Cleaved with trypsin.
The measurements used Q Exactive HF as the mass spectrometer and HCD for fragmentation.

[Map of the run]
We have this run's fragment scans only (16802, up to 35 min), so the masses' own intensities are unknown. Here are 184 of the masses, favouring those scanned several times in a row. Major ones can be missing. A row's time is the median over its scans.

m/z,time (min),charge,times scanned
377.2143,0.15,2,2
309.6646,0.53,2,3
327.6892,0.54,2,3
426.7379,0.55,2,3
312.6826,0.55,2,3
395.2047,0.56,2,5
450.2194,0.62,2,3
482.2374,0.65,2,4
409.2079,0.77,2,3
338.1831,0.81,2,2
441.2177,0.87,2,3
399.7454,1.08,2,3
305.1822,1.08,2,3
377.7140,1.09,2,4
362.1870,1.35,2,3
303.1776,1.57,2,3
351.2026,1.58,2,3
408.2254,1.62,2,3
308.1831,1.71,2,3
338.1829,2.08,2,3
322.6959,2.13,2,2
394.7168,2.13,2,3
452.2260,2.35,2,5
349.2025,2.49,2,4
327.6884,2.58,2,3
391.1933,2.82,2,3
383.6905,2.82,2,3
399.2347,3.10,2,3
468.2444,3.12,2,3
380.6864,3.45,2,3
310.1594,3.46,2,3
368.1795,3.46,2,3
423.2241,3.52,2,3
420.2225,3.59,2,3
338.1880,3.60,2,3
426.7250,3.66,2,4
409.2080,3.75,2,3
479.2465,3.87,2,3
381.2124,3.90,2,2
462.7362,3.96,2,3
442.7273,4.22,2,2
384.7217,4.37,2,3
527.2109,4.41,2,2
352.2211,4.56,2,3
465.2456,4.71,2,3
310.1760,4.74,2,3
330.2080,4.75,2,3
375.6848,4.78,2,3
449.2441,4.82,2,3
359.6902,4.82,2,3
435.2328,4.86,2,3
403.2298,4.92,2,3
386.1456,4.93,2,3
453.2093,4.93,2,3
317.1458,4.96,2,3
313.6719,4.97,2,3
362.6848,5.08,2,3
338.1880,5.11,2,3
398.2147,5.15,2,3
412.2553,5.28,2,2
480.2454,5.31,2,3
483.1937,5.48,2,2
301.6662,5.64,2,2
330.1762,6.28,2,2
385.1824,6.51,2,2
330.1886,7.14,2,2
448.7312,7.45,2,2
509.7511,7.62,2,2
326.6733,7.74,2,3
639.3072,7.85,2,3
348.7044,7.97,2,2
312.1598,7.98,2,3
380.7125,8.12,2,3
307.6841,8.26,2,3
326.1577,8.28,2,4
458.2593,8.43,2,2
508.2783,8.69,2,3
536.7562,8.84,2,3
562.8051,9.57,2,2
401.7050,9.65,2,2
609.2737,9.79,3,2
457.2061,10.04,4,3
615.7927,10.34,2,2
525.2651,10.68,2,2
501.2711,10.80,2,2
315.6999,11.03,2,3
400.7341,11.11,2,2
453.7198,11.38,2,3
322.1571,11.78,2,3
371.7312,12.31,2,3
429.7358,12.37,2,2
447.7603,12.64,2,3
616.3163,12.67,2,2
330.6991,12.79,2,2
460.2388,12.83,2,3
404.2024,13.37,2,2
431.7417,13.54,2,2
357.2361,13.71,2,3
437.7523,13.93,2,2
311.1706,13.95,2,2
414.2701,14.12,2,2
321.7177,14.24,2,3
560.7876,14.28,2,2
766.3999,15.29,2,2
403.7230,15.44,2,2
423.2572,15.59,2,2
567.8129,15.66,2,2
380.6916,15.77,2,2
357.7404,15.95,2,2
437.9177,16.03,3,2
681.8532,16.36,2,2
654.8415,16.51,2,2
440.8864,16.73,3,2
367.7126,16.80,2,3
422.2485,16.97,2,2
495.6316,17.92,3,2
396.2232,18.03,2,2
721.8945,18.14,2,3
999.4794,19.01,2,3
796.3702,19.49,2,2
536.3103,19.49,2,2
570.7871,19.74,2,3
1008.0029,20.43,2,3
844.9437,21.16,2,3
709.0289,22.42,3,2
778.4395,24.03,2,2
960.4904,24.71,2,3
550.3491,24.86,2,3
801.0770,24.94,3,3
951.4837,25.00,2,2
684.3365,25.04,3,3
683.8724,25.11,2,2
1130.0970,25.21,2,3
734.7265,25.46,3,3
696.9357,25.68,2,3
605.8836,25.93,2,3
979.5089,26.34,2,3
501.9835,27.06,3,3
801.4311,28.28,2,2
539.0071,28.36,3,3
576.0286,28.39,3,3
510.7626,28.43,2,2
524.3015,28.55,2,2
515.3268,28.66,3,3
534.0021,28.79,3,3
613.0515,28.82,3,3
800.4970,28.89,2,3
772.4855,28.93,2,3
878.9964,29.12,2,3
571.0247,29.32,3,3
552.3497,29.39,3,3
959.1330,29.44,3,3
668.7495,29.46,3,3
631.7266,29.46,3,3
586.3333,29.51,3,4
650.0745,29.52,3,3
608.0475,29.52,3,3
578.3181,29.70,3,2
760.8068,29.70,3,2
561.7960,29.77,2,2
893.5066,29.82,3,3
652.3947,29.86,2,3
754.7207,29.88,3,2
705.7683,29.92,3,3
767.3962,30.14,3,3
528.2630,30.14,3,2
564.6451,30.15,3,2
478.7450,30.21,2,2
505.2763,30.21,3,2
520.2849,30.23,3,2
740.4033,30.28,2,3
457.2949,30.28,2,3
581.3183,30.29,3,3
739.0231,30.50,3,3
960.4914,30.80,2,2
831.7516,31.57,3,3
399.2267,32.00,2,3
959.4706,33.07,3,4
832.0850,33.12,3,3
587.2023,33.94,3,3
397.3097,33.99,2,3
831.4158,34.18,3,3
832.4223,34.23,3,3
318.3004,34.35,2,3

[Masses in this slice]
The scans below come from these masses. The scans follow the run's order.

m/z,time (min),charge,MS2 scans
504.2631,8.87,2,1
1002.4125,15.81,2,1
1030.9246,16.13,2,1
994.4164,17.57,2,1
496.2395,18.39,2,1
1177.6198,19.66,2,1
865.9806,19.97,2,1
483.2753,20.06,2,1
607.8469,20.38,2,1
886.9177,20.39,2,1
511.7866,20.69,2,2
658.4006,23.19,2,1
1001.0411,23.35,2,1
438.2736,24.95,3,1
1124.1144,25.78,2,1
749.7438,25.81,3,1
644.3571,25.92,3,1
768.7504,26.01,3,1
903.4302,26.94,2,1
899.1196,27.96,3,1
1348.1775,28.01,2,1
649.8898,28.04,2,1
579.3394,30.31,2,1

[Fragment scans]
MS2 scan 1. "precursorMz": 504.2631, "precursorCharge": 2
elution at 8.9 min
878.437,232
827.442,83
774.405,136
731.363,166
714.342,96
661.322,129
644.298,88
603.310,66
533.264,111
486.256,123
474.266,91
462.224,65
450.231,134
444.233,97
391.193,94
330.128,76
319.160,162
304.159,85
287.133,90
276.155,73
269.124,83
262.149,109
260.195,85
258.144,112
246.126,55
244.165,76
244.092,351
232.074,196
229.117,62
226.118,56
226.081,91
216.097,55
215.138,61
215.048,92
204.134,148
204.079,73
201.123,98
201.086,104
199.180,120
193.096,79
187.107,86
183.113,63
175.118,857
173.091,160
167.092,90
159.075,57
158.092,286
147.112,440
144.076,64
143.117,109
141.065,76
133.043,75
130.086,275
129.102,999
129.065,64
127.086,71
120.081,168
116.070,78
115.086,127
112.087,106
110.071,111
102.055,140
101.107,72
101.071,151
Marked peaks: -
Best candidate: unassigned

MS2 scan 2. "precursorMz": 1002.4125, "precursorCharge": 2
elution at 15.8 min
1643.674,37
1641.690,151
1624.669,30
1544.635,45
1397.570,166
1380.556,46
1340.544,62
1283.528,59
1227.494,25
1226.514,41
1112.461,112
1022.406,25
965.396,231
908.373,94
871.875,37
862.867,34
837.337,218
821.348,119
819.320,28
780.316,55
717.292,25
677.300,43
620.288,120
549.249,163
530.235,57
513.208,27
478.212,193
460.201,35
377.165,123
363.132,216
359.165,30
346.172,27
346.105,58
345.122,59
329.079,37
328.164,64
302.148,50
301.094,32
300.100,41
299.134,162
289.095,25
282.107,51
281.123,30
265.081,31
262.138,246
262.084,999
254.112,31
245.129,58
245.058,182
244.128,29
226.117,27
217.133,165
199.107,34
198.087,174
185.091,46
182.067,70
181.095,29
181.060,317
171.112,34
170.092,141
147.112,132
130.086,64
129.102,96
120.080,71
Marked peaks: 120.080 (immonium F); 129.102 (y1-H2O); 130.086 (y1-NH3); 147.112 (y1); 171.112 (int(TP-CO)); 181.095 (int(TP-H2O)); 198.087 (b2-CH4SO); 199.107 (int(TP)); 217.133 (int(PF-CO)); 244.128 (y2-H2O); 245.058 (b2-NH3); 245.129 (int(PF)); 262.084 (b2); 262.138 (y2); 289.095 (int(AGC(cam))); 299.134 (b3-CH4SO); 302.148 (int(PFG)); 328.164 (int(TPF-H2O)); 345.122 (b3-H2O); 346.105 (b3-NH3); 346.172 (int(TPF)); 363.132 (b3); 377.165 (y3); 460.201 (y4-H2O); 478.212 (y4); 530.235 (int(PFGGGN)); 549.249 (y5); 620.288 (y6); 780.316 (y7); 819.320 (y8-H2O); 821.348 (y17^2+); 837.337 (y8); 862.867 (y18-H2O^2+); 871.875 (y18^2+); 908.373 (y9); 965.396 (y10); 1022.406 (b10-NH3); 1112.461 (y11); 1226.514 (y12); 1283.528 (y13); 1340.544 (y14); 1397.570 (y15); 1544.635 (y16); 1624.669 (y17-NH3); 1641.690 (y17)
Best candidate: NM(ox)TPFGGGNFGAGC(cam)AATDDK
Estimated probability: 99%

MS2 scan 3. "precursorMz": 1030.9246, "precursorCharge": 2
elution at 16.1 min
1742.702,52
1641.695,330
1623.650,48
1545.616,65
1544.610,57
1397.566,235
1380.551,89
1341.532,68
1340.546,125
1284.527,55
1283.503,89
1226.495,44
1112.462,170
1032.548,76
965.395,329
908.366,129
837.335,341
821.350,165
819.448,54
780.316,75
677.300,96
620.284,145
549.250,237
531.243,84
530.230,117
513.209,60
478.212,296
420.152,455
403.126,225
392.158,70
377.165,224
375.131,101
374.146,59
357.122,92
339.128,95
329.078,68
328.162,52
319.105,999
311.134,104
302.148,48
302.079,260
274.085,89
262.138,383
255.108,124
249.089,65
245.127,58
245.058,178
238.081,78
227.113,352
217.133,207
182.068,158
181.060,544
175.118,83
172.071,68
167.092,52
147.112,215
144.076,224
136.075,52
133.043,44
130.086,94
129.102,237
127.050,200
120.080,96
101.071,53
Against scan 2, this peptide measures about 57.02 Da heavier. The peaks in common include scan 2's y9, y10, y11, y12, y14, y15, y17 and y17^2+. Shifted by that mass: scan 2's b2 to 319.105, b3 to 420.152.
Marked peaks: 120.080 (immonium F); 129.102 (y1-H2O); 130.086 (y1-NH3); 133.043 (immonium C(cam)); 144.076 (a1); 147.112 (y1); 172.071 (b1); 217.133 (int(PF-CO)); 245.127 (int(PF)); 249.089 (int(M(ox)T)); 255.108 (b2-CH4SO); 262.138 (y2); 302.079 (b2-NH3); 302.148 (int(PFG)); 319.105 (b2); 377.165 (y3); 392.158 (a3); 403.126 (b3-NH3); 420.152 (b3); 478.212 (y4); 530.230 (int(PFGGGN)); 531.243 (y5-H2O); 549.250 (y5); 620.284 (y6); 780.316 (y7); 821.350 (y17^2+); 837.335 (y8); 908.366 (y9); 965.395 (y10); 1112.462 (y11); 1226.495 (y12); 1340.546 (y14); 1380.551 (y15-NH3); 1397.566 (y15); 1641.695 (y17)
Best candidate: (cam)-NM(ox)TPFGGGNFGAGC(cam)AATDDK
Estimated probability: 85%

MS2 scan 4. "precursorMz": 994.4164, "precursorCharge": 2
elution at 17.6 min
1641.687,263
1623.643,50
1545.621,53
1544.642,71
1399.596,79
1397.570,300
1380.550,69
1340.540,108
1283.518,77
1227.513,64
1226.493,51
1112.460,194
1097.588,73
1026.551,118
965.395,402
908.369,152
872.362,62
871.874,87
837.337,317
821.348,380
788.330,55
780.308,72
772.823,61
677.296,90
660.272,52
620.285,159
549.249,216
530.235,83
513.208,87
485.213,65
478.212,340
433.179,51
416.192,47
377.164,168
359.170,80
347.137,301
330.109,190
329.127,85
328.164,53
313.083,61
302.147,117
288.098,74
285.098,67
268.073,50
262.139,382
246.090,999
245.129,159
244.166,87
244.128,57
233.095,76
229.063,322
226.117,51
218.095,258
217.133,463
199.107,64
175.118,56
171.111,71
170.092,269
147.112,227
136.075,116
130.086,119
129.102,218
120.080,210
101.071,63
Relative to scan 2, the neutral mass is about 15.99 Da lighter. Shared peaks include scan 2's y11, y13, y14, y15, y16, y17, y17^2+ and y18^2+. Moved by the same mass: scan 2's b2 to 246.090, b3 to 347.137.
Marked peaks: 120.080 (immonium F); 129.102 (y1-H2O); 130.086 (y1-NH3); 147.112 (y1); 171.111 (int(TP-CO)); 199.107 (int(TP)); 217.133 (int(PF-CO)); 218.095 (a2); 229.063 (b2-NH3); 233.095 (int(MT)); 244.128 (y2-H2O); 245.129 (int(PF)); 246.090 (b2); 262.139 (y2); 302.147 (int(PFG)); 329.127 (b3-H2O); 330.109 (b3-NH3); 347.137 (b3); 359.170 (int(PFGG)); 377.164 (y3); 416.192 (int(PFGGG)); 478.212 (y4); 530.235 (int(PFGGGN)); 549.249 (y5); 620.285 (y6); 772.823 (y16^2+); 780.308 (y7); 821.348 (y17^2+); 837.337 (y8); 871.874 (y18^2+); 908.369 (y9); 965.395 (y10); 1112.460 (y11); 1283.518 (y13); 1340.540 (y14); 1380.550 (y15-NH3); 1397.570 (y15); 1544.642 (y16); 1641.687 (y17)
Best candidate: NMTPFGGGNFGAGC(cam)AATDDK
Estimated probability: 99%

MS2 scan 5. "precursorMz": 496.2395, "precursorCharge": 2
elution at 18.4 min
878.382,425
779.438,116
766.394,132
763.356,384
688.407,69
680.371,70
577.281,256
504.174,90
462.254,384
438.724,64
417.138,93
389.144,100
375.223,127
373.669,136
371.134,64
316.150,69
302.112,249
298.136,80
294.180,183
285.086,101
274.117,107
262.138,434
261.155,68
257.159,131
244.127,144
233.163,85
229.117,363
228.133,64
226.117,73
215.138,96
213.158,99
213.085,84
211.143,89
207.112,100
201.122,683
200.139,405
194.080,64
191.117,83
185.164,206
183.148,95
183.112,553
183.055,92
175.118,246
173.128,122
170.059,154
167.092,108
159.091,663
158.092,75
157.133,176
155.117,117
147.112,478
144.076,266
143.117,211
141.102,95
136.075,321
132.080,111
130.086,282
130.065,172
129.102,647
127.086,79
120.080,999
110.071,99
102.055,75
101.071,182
Marked peaks: 129.102 (y1-H2O); 130.086 (y1-NH3); 147.112 (y1); 159.091 (immonium W); 201.122 (a2); 229.117 (b2); 244.127 (y2-H2O); 262.138 (y2); 298.136 (int(DSL-H2O)); 316.150 (int(DSL)); 371.134 (int(WDS-H2O)); 373.669 (y6-NH3^2+); 375.223 (y3); 389.144 (int(WDS)); 417.138 (int(DWD)); 462.254 (y4); 504.174 (int(DWDS)); 577.281 (y5); 763.356 (y6); 878.382 (y7)
Best candidate: LDWDSLDK
Estimated probability: 99%

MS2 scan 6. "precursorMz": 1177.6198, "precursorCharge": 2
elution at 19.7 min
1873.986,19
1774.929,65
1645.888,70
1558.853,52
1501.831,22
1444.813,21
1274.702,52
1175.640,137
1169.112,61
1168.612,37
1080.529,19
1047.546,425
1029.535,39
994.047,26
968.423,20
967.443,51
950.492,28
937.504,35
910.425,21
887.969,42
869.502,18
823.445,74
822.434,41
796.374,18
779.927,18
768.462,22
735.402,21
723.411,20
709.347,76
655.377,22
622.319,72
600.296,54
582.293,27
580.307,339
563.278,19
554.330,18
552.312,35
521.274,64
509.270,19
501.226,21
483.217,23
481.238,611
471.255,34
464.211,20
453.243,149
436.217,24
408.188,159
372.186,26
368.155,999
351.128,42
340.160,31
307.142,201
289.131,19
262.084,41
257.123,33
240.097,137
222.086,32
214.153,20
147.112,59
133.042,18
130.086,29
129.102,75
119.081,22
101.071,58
Marked peaks: -
Best candidate: none found

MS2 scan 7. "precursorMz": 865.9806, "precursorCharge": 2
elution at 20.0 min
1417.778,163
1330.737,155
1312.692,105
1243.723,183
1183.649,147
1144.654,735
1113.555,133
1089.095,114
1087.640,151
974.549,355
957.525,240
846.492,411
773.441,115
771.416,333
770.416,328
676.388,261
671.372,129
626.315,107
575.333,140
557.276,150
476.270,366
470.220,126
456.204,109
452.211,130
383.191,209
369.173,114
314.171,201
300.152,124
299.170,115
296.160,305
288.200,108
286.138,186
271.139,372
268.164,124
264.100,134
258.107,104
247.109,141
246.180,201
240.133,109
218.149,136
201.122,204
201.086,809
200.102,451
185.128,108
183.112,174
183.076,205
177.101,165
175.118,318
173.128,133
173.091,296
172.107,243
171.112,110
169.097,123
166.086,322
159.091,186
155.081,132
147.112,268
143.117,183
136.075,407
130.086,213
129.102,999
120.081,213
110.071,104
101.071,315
Marked peaks: 101.071 (immonium Q); 129.102 (y1-H2O); 130.086 (y1-NH3); 143.117 (int(GI-CO)); 147.112 (y1); 171.112 (int(GI)); 173.091 (a2); 173.128 (int(LS-CO)); 183.076 (b2-H2O); 183.112 (int(LS-H2O)); 185.128 (int(AL)); 201.086 (b2); 201.122 (int(LS)); 246.180 (y2); 296.160 (b3-H2O); 299.170 (int(GIQ)); 314.171 (b3); 383.191 (b4-H2O); 470.220 (b5-H2O); 476.270 (y4); 575.333 (y5); 626.315 (b7-H2O); 676.388 (y6); 846.492 (y8); 957.525 (y9-NH3); 974.549 (y9); 1087.640 (y10); 1144.654 (y11); 1243.723 (y12); 1417.778 (y14)
Best candidate: EALSSVGIQGLTVTEVK
Estimated probability: 99%

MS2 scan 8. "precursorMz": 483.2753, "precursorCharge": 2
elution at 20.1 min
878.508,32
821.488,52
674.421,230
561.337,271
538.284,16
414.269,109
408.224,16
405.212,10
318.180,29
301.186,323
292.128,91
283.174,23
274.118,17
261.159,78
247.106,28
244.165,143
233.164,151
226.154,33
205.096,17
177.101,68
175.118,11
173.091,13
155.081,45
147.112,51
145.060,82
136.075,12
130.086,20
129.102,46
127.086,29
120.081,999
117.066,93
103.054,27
Marked peaks: 117.066 (a2); 120.081 (immonium F); 127.086 (int(GP-CO)); 129.102 (y1-H2O); 130.086 (y1-NH3); 145.060 (b2); 147.112 (y1); 155.081 (int(GP)); 177.101 (int(GF-CO)); 205.096 (int(GF)); 226.154 (y2-H2O); 233.164 (int(FI-CO)); 244.165 (y2); 261.159 (int(FI)); 274.118 (b3-H2O); 283.174 (y3-H2O); 292.128 (b3); 301.186 (y3); 318.180 (int(GFI)); 405.212 (b4); 408.224 (int(FIF)); 414.269 (y4); 561.337 (y5); 674.421 (y6); 821.488 (y7); 878.508 (y8)
Best candidate: SGFIFIGPK
Estimated probability: 99%

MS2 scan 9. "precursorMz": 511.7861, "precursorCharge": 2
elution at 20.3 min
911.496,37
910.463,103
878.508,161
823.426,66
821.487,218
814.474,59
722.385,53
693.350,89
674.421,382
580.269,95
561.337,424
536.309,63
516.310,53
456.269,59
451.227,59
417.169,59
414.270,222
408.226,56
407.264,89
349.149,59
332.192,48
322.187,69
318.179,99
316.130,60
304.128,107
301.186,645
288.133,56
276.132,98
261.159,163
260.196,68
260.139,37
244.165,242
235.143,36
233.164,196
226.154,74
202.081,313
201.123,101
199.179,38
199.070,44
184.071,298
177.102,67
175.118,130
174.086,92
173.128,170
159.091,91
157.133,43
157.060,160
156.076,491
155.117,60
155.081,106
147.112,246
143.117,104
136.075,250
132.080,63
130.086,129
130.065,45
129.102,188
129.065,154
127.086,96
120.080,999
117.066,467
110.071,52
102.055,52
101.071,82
Against scan 8, this peptide measures about 57.02 Da heavier. Shared peaks include scan 8's y1, y2, y3, y4, y5, y6, y7 and y8. Shifted by that mass: scan 8's b2 to 202.081, b3 to 349.149.
Marked peaks: 117.066 (a1); 120.080 (immonium F); 127.086 (int(GP-CO)); 129.102 (y1-H2O); 130.086 (y1-NH3); 147.112 (y1); 155.081 (int(GP)); 174.086 (a2); 184.071 (b2-H2O); 202.081 (b2); 226.154 (y2-H2O); 233.164 (int(FI-CO)); 244.165 (y2); 261.159 (int(FI)); 301.186 (y3); 318.179 (int(GFI)); 349.149 (b3); 408.226 (int(FIF)); 414.270 (y4); 561.337 (y5); 674.421 (y6); 722.385 (b6); 821.487 (y7); 878.508 (y8)
Best candidate: (cam)-SGFIFIGPK
Estimated probability: 85%

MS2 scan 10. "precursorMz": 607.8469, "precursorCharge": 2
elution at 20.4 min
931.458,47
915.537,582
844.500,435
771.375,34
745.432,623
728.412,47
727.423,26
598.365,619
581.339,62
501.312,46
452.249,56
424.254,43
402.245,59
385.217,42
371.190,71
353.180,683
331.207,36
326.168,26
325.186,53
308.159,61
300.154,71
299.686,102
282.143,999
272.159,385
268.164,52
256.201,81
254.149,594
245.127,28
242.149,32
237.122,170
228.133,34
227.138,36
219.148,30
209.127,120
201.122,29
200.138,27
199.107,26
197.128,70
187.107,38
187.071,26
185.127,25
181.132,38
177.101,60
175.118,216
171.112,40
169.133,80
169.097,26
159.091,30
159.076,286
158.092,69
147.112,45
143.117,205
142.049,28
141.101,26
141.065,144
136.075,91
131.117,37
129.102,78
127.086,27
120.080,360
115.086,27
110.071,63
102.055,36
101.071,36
Marked peaks: 120.080 (immonium F); 143.117 (int(AV-CO)); 158.092 (y1-NH3); 159.076 (a1); 169.133 (int(PV-CO)); 171.112 (int(AV)); 175.118 (y1); 185.127 (int(LA)); 197.128 (int(PV)); 228.133 (int(VAG)); 245.127 (int(FP)); 268.164 (int(PVA)); 272.159 (a2); 282.143 (b2-H2O); 299.686 (y6^2+); 300.154 (b2); 325.186 (int(PVAG)); 331.207 (y3); 353.180 (b3-H2O); 371.190 (b3); 385.217 (y4-NH3); 402.245 (y4); 424.254 (int(PVAGV)); 452.249 (b4-H2O); 501.312 (y5); 581.339 (y6-NH3); 598.365 (y6); 728.412 (y7-NH3); 745.432 (y7); 844.500 (y8); 915.537 (y9)
Best candidate: E(cam)LAVFPVAGVR
Estimated probability: 50%
Lower-ranked matches: (cam)-ELAVFPVAGVR - 30%
Too few site-determining ions to place the modification firmly.

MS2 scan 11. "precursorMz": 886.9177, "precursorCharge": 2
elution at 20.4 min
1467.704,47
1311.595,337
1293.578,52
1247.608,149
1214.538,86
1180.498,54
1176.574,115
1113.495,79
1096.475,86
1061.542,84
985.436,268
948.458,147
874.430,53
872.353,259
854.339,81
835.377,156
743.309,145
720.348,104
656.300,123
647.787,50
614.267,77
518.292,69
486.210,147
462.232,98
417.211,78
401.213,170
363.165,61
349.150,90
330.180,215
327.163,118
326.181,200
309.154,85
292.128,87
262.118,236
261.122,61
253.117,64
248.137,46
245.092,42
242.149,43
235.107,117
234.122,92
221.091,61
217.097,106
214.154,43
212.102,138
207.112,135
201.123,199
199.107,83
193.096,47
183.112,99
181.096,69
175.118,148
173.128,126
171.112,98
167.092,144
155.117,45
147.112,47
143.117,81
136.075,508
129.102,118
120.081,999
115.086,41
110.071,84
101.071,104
Marked peaks: 115.086 (a2); 136.075 (immonium Y); 175.118 (y1); 363.165 (b4); 518.292 (y4); 720.348 (y6); 835.377 (y7); 948.458 (y8); 1061.542 (y9); 1176.574 (y10); 1247.608 (y11); 1467.704 (y13)
Best candidate: AAYGYADLIDSDETLR
Estimated probability: 99%

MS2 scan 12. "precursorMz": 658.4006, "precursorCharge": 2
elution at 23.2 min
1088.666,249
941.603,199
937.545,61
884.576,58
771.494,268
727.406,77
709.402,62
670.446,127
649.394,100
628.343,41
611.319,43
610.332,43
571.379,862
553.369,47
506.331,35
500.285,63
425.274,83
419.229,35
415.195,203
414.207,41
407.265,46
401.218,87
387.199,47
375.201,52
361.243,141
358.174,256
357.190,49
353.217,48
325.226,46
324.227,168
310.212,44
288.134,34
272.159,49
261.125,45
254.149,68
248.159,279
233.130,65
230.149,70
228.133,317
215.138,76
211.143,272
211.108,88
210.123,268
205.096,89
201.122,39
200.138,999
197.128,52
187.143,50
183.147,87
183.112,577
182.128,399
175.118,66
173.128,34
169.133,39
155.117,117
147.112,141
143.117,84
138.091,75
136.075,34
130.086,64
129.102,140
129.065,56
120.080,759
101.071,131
Marked peaks: 101.071 (a1); 120.080 (immonium F); 129.102 (y1-H2O); 130.086 (y1-NH3); 147.112 (y1); 169.133 (int(VP-CO)); 173.128 (int(TV-CO)); 183.112 (int(TV-H2O)); 183.147 (int(PL-CO)); 187.143 (int(LT-CO)); 197.128 (int(VP)); 200.138 (a2); 201.122 (int(TV)); 205.096 (int(FG)); 210.123 (b2-H2O); 211.108 (b2-NH3); 211.143 (int(PL)); 215.138 (int(LT)); 228.133 (b2); 230.149 (y2-H2O); 248.159 (y2); 254.149 (int(GLT-H2O)); 272.159 (int(GLT)); 310.212 (int(VPL)); 324.227 (int(PLI)); 357.190 (b3-H2O); 358.174 (b3-NH3); 361.243 (y3); 375.201 (b3); 414.207 (b4-H2O); 415.195 (b4-NH3); 419.229 (int(FGLT)); 425.274 (int(PLIT)); 553.369 (y5-H2O); 571.379 (y5); 628.343 (b6-H2O); 649.394 (parent-H2O^2+); 670.446 (y6); 727.406 (b7-H2O); 771.494 (y7); 884.576 (y8); 937.545 (b9-H2O); 941.603 (y9); 1088.666 (y10)
Best candidate: QVFGLTVPLITK
Estimated probability: 99%

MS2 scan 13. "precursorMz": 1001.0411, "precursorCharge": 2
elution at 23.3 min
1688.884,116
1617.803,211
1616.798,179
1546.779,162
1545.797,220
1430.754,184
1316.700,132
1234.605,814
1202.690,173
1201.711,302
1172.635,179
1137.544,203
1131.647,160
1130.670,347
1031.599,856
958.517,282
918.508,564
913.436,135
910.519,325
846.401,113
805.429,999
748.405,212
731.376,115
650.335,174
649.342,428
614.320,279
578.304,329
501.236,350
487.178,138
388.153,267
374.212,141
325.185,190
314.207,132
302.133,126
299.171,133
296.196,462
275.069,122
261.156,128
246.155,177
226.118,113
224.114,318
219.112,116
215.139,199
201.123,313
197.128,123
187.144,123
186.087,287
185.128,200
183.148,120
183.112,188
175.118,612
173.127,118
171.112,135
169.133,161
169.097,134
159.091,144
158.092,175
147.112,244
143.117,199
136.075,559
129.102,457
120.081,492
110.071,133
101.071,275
Marked peaks: 101.071 (immonium Q); 120.081 (immonium F); 143.117 (int(AV-CO)); 158.092 (y1-NH3); 171.112 (int(AV)); 173.127 (a2); 175.118 (y1); 183.112 (b2-H2O); 185.128 (int(IA)); 187.144 (int(TI-CO)); 197.128 (int(TI-H2O)); 201.123 (b2); 215.139 (int(TI)); 246.155 (y2); 296.196 (b3-H2O); 314.207 (b3); 374.212 (y3); 578.304 (y5); 649.342 (y6); 731.376 (y7-NH3); 748.405 (y7); 805.429 (y8); 918.508 (y9); 1031.599 (y10); 1130.670 (y11); 1201.711 (y12); 1430.754 (y14); 1545.797 (y15)
Best candidate: VTIAADNDAVLLGVAGFQAR
Estimated probability: 99%

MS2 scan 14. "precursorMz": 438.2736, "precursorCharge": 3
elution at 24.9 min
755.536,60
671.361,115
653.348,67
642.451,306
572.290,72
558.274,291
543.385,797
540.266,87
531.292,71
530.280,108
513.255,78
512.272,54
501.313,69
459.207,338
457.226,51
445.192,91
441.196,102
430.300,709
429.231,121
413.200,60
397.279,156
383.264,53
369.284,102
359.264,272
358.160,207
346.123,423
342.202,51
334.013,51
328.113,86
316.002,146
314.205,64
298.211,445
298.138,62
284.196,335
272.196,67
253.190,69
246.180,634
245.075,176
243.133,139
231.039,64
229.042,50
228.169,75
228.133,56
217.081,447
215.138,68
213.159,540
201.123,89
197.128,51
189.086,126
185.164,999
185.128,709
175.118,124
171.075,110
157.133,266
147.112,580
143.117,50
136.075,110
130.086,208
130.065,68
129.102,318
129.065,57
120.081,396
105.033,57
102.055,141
Marked peaks: 102.055 (immonium E); 129.102 (y1-H2O); 130.086 (y1-NH3); 147.112 (y1); 157.133 (int(IA-CO)); 185.128 (int(IA)); 185.164 (a2); 189.086 (int(TD-CO)); 201.123 (int(VT)); 213.159 (b2); 215.138 (int(EL-CO)); 217.081 (int(TD)); 228.169 (y2-H2O); 243.133 (int(EL)); 245.075 (int(DE)); 246.180 (y2); 272.196 (y5^2+); 284.196 (int(VIA)); 298.211 (int(IAL)); 314.205 (b3); 328.113 (int(TDE-H2O)); 342.202 (int(ELV)); 346.123 (int(TDE)); 358.160 (int(DEL)); 359.264 (y3); 397.279 (int(LVIA)); 429.231 (b4); 430.300 (y4); 445.192 (int(VTDE)); 457.226 (int(DELV)); 459.207 (int(TDEL)); 530.280 (a5); 540.266 (b5-H2O); 543.385 (y5); 558.274 (b5); 642.451 (y6); 653.348 (b6-H2O); 671.361 (b6); 755.536 (y7)
Best candidate: LVTDELVIALVK
Estimated probability: 99%

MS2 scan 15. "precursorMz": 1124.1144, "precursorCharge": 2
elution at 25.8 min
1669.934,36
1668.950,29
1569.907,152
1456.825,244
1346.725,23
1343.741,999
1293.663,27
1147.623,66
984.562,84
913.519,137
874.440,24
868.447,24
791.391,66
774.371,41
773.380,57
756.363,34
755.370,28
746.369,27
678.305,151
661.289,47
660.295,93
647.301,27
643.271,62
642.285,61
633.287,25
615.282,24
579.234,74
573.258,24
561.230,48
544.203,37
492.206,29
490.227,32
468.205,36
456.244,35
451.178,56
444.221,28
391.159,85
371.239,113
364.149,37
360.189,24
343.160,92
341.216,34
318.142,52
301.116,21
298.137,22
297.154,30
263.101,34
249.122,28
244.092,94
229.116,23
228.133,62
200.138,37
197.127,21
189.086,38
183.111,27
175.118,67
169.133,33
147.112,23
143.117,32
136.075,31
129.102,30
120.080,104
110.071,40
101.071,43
Marked peaks: 101.071 (immonium Q); 120.080 (immonium F); 136.075 (immonium Y); 169.133 (int(PV-CO)); 175.118 (y1); 189.086 (b2); 197.127 (int(PV)); 200.138 (int(QV-CO)); 228.133 (int(QV)); 244.092 (int(DQ)); 249.122 (int(TF)); 263.101 (int(FD)); 297.154 (int(PAQ)); 318.142 (b3-H2O); 341.216 (int(QVI)); 343.160 (int(DQV)); 360.189 (int(PVY)); 364.149 (int(TFD)); 371.239 (y3); 391.159 (int(FDQ)); 444.221 (int(PAQF)); 451.178 (b4); 456.244 (int(DQVI)); 490.227 (int(FDQV)); 492.206 (int(TFDQ)); 561.230 (b5-H2O); 579.234 (b5); 660.295 (b6-H2O); 678.305 (b6); 773.380 (b7-H2O); 791.391 (b7); 913.519 (y8); 984.562 (y9); 1147.623 (y10); 1343.741 (y12); 1456.825 (y13); 1569.907 (y14)
Best candidate: STFDQVILPVYAPAQFVPVR
Estimated probability: 99%

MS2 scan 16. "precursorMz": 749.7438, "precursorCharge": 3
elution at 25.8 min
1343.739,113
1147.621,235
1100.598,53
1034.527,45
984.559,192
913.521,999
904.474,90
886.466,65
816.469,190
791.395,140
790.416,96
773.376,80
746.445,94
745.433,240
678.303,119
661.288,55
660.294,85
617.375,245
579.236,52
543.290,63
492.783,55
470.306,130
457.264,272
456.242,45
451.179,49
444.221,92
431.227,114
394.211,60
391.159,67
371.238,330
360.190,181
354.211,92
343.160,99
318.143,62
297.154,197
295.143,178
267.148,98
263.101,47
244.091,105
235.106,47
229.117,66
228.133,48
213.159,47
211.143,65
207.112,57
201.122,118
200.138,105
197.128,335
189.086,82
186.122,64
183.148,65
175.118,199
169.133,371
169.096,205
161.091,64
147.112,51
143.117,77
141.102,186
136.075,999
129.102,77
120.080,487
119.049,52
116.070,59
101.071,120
The same neutral mass as scan 15, in a different charge state and at about the same time. The peaks in common include scan 15's b6, b7, y1, y3, y8, y9, y10 and y12.
Marked peaks: 101.071 (immonium Q); 120.080 (immonium F); 136.075 (immonium Y); 141.102 (int(AP-CO)); 161.091 (a2); 169.096 (int(AP)); 169.133 (int(PV-CO)); 175.118 (y1); 183.148 (int(LP-CO)); 186.122 (y3^2+); 189.086 (b2); 197.128 (int(PV)); 200.138 (int(QV-CO)); 207.112 (int(YA-CO)); 211.143 (int(LP)); 213.159 (int(VI)); 228.133 (int(QV)); 235.106 (int(YA)); 244.091 (int(DQ)); 263.101 (int(FD)); 297.154 (int(PAQ)); 318.143 (b3-H2O); 343.160 (int(DQV)); 354.211 (y3-NH3); 360.190 (int(PVY)); 371.238 (y3); 391.159 (int(FDQ)); 431.227 (int(PVYA)); 444.221 (int(PAQF)); 451.179 (b4); 456.242 (int(DQVI)); 457.264 (y8^2+); 470.306 (y4); 492.783 (y9^2+); 543.290 (int(PAQFV)); 579.236 (b5); 617.375 (y5); 660.294 (b6-H2O); 678.303 (b6); 745.433 (y6); 773.376 (b7-H2O); 791.395 (b7); 816.469 (y7); 886.466 (b8-H2O); 904.474 (b8); 913.521 (y8); 984.559 (y9); 1100.598 (b10); 1147.621 (y10); 1343.739 (y12)
Best candidate: STFDQVILPVYAPAQFVPVR
Estimated probability: 99%

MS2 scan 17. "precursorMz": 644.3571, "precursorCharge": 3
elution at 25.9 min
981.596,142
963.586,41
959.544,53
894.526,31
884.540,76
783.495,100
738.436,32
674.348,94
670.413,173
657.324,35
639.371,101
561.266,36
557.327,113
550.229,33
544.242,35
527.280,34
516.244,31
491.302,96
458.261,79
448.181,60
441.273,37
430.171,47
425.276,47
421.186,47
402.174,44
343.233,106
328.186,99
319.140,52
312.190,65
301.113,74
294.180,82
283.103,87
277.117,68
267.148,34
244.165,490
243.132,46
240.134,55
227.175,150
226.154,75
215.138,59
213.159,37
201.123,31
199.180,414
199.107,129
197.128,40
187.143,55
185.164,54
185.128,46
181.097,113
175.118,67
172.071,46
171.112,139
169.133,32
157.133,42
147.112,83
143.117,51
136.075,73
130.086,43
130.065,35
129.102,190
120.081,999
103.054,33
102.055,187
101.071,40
Marked peaks: 102.055 (immonium E); 120.081 (immonium F); 129.102 (y1-H2O); 130.086 (y1-NH3); 147.112 (y1); 169.133 (int(VP-CO)); 171.112 (int(PT-CO)); 172.071 (int(GN)); 181.097 (int(PT-H2O)); 185.164 (int(LV-CO)); 187.143 (int(TI-CO)); 197.128 (int(VP)); 199.107 (int(PT)); 199.180 (a2); 213.159 (int(LV)); 215.138 (int(TI)); 226.154 (y2-H2O); 227.175 (b2); 243.132 (int(IE)); 244.165 (y2); 277.117 (int(FE)); 283.103 (int(EGN-H2O)); 294.180 (int(PTI-H2O)); 301.113 (int(EGN)); 312.190 (int(PTI)); 319.140 (int(GNF)); 328.186 (int(LVD)); 343.233 (y3); 425.276 (int(PTIL)); 448.181 (int(EGNF)); 458.261 (y4); 491.302 (y9^2+); 527.280 (b5); 557.327 (y5); 639.371 (int(PTILVD)); 657.324 (b6-NH3); 670.413 (y6); 674.348 (b6); 783.495 (y7); 884.540 (y8); 963.586 (y9-H2O); 981.596 (y9)
Best candidate: LIEGNFFEPTILVDVPK
Estimated probability: 50%
Lower-ranked matches: IIEGNFFEPTILVDVPK - 50%
I/L variants: identical fragment masses.

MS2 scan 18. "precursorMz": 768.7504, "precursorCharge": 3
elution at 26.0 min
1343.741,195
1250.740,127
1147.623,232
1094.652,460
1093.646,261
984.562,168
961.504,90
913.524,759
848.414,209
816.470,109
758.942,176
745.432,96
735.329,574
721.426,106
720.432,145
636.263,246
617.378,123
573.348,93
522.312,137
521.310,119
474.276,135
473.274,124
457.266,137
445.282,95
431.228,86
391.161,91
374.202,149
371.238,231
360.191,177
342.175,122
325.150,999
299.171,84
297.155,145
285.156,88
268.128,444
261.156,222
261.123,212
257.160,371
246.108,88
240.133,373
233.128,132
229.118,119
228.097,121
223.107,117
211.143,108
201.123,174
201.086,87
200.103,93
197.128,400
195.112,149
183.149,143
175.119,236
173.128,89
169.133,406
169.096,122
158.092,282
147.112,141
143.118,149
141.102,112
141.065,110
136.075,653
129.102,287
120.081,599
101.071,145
Against scan 15, this peptide measures about 57.02 Da heavier. Shared peaks include that scan's y1, y3, y8, y9, y10 and y12. Shifted by that mass: scan 15's b2 to 246.108, b5 to 636.263, b6 to 735.329, b7 to 848.414.
Marked peaks: 101.071 (immonium Q); 120.081 (immonium F); 136.075 (immonium Y); 141.102 (int(AP-CO)); 158.092 (y1-NH3); 169.096 (int(AP)); 169.133 (int(PV-CO)); 175.119 (y1); 183.149 (int(LP-CO)); 197.128 (int(PV)); 200.103 (int(AQ)); 211.143 (int(LP)); 228.097 (b2-H2O); 240.133 (int(APA)); 246.108 (b2); 257.160 (y2-NH3); 297.155 (int(PAQ)); 360.191 (int(PVY)); 371.238 (y3); 391.161 (int(FDQ)); 431.228 (int(PVYA)); 457.266 (y8^2+); 473.274 (int(LPVY)); 617.378 (y5); 636.263 (b5); 735.329 (b6); 745.432 (y6); 816.470 (y7); 848.414 (b7); 913.524 (y8); 961.504 (b8); 984.562 (y9); 1147.623 (y10); 1343.741 (y12)
Best candidate: (cam)-STFDQVILPVYAPAQFVPVR
Estimated probability: 70%

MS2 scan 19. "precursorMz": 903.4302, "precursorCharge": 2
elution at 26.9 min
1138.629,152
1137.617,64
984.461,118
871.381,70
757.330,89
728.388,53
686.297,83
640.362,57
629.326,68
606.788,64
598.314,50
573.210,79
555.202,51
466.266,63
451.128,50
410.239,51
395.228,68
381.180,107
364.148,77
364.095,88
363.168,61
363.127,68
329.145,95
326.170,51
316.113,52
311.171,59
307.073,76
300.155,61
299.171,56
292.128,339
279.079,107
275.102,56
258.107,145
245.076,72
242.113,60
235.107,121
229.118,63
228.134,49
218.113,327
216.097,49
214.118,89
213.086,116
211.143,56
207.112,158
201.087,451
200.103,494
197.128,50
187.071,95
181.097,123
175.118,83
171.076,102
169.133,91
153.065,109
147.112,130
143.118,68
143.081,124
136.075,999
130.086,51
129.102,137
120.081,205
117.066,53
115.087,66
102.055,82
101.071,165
Marked peaks: 101.071 (immonium Q); 102.055 (immonium E); 115.087 (a2); 136.075 (immonium Y); 143.081 (b2); 200.103 (y2-H2O); 201.087 (y2-NH3); 214.118 (int(AAA)); 218.113 (y2); 258.107 (b3); 299.171 (int(LAN)); 300.155 (int(GEL)); 316.113 (int(ADE)); 329.145 (int(DAAA)); 363.168 (y3-H2O); 364.148 (y3-NH3); 381.180 (y3); 555.202 (b6-H2O); 573.210 (b6); 686.297 (b7); 757.330 (b8); 871.381 (b9); 984.461 (b10)
Best candidate: AADEGELANLLDAAAYQA
Estimated probability: 99%

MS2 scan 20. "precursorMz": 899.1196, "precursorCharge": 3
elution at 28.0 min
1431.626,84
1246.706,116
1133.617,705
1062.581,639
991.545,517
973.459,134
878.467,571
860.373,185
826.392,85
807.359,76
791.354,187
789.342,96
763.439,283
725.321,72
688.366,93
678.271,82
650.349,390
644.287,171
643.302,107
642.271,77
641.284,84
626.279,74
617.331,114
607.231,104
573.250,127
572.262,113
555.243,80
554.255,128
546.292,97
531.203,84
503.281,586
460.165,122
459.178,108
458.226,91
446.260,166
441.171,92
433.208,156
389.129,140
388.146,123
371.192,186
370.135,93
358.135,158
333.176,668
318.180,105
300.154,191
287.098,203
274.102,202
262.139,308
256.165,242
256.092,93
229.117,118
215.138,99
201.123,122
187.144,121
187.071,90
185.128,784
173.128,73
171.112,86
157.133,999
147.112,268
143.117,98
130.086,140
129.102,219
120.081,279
Marked peaks: 120.081 (immonium F); 129.102 (y1-H2O); 130.086 (y1-NH3); 143.117 (int(GI-CO)); 147.112 (y1); 157.133 (a2); 171.112 (int(GI)); 173.128 (int(SI-CO)); 185.128 (b2); 187.071 (int(AD)); 187.144 (int(TL-CO)); 201.123 (int(SI)); 215.138 (int(TL)); 229.117 (int(ID)); 256.092 (int(ADS-H2O)); 256.165 (b3); 262.139 (y2); 274.102 (int(ADS)); 287.098 (int(GGGD)); 300.154 (int(IAD)); 318.180 (int(LFG)); 333.176 (y3); 371.192 (b4); 389.129 (int(ADSD)); 433.208 (int(DLFG)); 446.260 (y4); 458.226 (b5); 503.281 (y5); 555.243 (b6-H2O); 573.250 (b6); 626.279 (b7-H2O); 644.287 (b7); 650.349 (y6); 763.439 (y7); 791.354 (b8); 860.373 (b9-H2O); 878.467 (y8); 973.459 (b10-H2O); 991.545 (y9); 1062.581 (y10); 1133.617 (y11); 1246.706 (y12); 1431.626 (b16-H2O)
Best candidate: AIADSDAFSIAGGGDTLAAIDLFGIADK
Estimated probability: 99%

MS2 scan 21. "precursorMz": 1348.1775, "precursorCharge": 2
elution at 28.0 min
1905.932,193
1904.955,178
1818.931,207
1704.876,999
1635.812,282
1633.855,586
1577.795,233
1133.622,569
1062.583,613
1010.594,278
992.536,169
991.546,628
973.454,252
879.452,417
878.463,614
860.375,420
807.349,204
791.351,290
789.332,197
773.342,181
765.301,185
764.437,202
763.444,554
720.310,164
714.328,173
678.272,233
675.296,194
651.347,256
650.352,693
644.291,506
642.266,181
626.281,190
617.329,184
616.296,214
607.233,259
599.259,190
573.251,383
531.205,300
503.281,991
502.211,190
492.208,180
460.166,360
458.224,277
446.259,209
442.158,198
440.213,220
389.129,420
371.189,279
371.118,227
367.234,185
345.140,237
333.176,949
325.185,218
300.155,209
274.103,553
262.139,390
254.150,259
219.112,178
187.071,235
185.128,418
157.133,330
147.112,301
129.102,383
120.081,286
Same neutral mass as scan 20, in a different charge state and at about the same time. Shared peaks include scan 20's y4, y5, y6, y7, y8, y9, y10 and y11.
Marked peaks: 120.081 (immonium F); 129.102 (y1-H2O); 147.112 (y1); 157.133 (a2); 185.128 (b2); 187.071 (int(AD)); 219.112 (int(AF)); 262.139 (y2); 274.103 (int(ADS)); 300.155 (int(IAD)); 333.176 (y3); 371.189 (b4); 389.129 (int(ADSD)); 440.213 (b5-H2O); 446.259 (y4); 458.224 (b5); 503.281 (y5); 573.251 (b6); 616.296 (a7); 626.281 (b7-H2O); 644.291 (b7); 650.352 (y6); 763.444 (y7); 773.342 (b8-H2O); 791.351 (b8); 860.375 (b9-H2O); 878.463 (y8); 973.454 (b10-H2O); 991.546 (y9); 1062.583 (y10); 1133.622 (y11); 1633.855 (y17); 1704.876 (y18)
Best candidate: AIADSDAFSIAGGGDTLAAIDLFGIADK
Estimated probability: 99%

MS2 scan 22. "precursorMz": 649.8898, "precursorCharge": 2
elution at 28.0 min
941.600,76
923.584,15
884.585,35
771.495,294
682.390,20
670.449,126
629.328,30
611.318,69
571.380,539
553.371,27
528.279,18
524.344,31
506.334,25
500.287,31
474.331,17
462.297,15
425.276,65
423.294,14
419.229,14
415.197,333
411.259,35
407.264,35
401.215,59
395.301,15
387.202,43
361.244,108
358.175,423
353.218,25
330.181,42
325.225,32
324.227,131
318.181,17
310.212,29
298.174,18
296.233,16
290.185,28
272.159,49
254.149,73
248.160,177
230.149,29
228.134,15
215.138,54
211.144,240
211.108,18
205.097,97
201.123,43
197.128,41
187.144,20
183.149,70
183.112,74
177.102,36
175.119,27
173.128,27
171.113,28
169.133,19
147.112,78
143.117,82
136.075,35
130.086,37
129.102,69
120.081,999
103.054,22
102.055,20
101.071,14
Compared with scan 12, this peptide measures about 17.02 Da lighter. Shared peaks include that scan's y1, y2, y3, y5, y6, y7, y8 and y9. Moved by the same mass: that scan's b2 to 211.108, b3 to 358.175.
Marked peaks: 101.071 (immonium Q); 120.081 (immonium F); 129.102 (y1-H2O); 130.086 (y1-NH3); 143.117 (int(GL-CO)); 147.112 (y1); 169.133 (int(VP-CO)); 171.113 (int(GL)); 173.128 (int(TV-CO)); 177.102 (int(FG-CO)); 183.112 (a2); 183.149 (int(PL-CO)); 187.144 (int(LT-CO)); 197.128 (int(VP)); 201.123 (int(TV)); 205.097 (int(FG)); 211.108 (b2); 211.144 (int(PL)); 215.138 (int(LT)); 230.149 (y2-H2O); 248.160 (y2); 254.149 (int(GLT-H2O)); 272.159 (int(GLT)); 298.174 (int(TVP)); 310.212 (int(VPL)); 318.181 (int(FGL)); 324.227 (int(PLI)); 330.181 (a3); 358.175 (b3); 361.244 (y3); 387.202 (a4); 411.259 (int(LTVP)); 415.197 (b4); 419.229 (int(FGLT)); 423.294 (int(VPLI)); 425.276 (int(PLIT)); 462.297 (y9-H2O^2+); 474.331 (y4); 500.287 (a5); 528.279 (b5); 553.371 (y5-H2O); 571.380 (y5); 611.318 (b6-H2O); 629.328 (b6); 670.449 (y6); 771.495 (y7); 884.585 (y8); 923.584 (y9-H2O); 941.600 (y9)
Best candidate: (pyro)-QVFGLTVPLITK
Estimated probability: 99%

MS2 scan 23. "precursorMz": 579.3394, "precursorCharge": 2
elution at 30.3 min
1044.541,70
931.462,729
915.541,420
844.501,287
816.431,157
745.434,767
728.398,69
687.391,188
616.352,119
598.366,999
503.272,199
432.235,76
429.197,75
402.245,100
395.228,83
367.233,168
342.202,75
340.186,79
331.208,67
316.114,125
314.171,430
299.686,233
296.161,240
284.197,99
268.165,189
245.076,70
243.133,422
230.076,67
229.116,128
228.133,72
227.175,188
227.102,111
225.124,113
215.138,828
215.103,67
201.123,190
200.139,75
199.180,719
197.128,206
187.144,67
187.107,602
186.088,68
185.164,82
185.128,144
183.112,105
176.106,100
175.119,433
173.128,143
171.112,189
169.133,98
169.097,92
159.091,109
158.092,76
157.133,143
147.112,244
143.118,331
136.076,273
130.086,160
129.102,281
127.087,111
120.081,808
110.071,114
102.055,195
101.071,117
Marked peaks: 102.055 (a1); 120.081 (immonium F); 143.118 (int(AV-CO)); 157.133 (int(LA-CO)); 158.092 (y1-NH3); 169.133 (int(PV-CO)); 171.112 (int(AV)); 175.119 (y1); 185.128 (int(LA)); 197.128 (int(PV)); 215.138 (a2); 225.124 (b2-H2O); 228.133 (int(VAG)); 243.133 (b2); 268.165 (int(PVA)); 284.197 (int(LAV)); 296.161 (b3-H2O); 299.686 (y6^2+); 314.171 (b3); 331.208 (y3); 395.228 (b4-H2O); 402.245 (y4); 598.366 (y6); 745.434 (y7); 844.501 (y8); 915.541 (y9)
Best candidate: ELAVFPVAGVR
Estimated probability: 90%

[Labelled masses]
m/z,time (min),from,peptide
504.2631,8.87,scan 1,unassigned
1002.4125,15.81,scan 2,NM(ox)TPFGGGNFGAGC(cam)AATDDK
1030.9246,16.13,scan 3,(cam)-NM(ox)TPFGGGNFGAGC(cam)AATDDK
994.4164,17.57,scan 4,NMTPFGGGNFGAGC(cam)AATDDK
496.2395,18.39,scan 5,LDWDSLDK
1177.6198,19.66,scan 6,unassigned
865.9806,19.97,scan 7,EALSSVGIQGLTVTEVK
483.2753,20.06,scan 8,SGFIFIGPK
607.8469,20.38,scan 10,E(cam)LAVFPVAGVR (only a guess)
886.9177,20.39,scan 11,AAYGYADLIDSDETLR
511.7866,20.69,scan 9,(cam)-SGFIFIGPK
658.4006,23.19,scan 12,QVFGLTVPLITK
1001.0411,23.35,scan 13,VTIAADNDAVLLGVAGFQAR
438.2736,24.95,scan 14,LVTDELVIALVK
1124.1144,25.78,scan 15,STFDQVILPVYAPAQFVPVR
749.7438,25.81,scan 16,STFDQVILPVYAPAQFVPVR
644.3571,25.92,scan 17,LIEGNFFEPTILVDVPK (I or L uncertain)
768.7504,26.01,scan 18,(cam)-STFDQVILPVYAPAQFVPVR (uncertain)
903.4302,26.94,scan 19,AADEGELANLLDAAAYQA
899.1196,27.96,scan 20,AIADSDAFSIAGGGDTLAAIDLFGIADK
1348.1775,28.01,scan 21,AIADSDAFSIAGGGDTLAAIDLFGIADK
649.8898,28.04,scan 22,(pyro)-QVFGLTVPLITK
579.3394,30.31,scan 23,ELAVFPVAGVR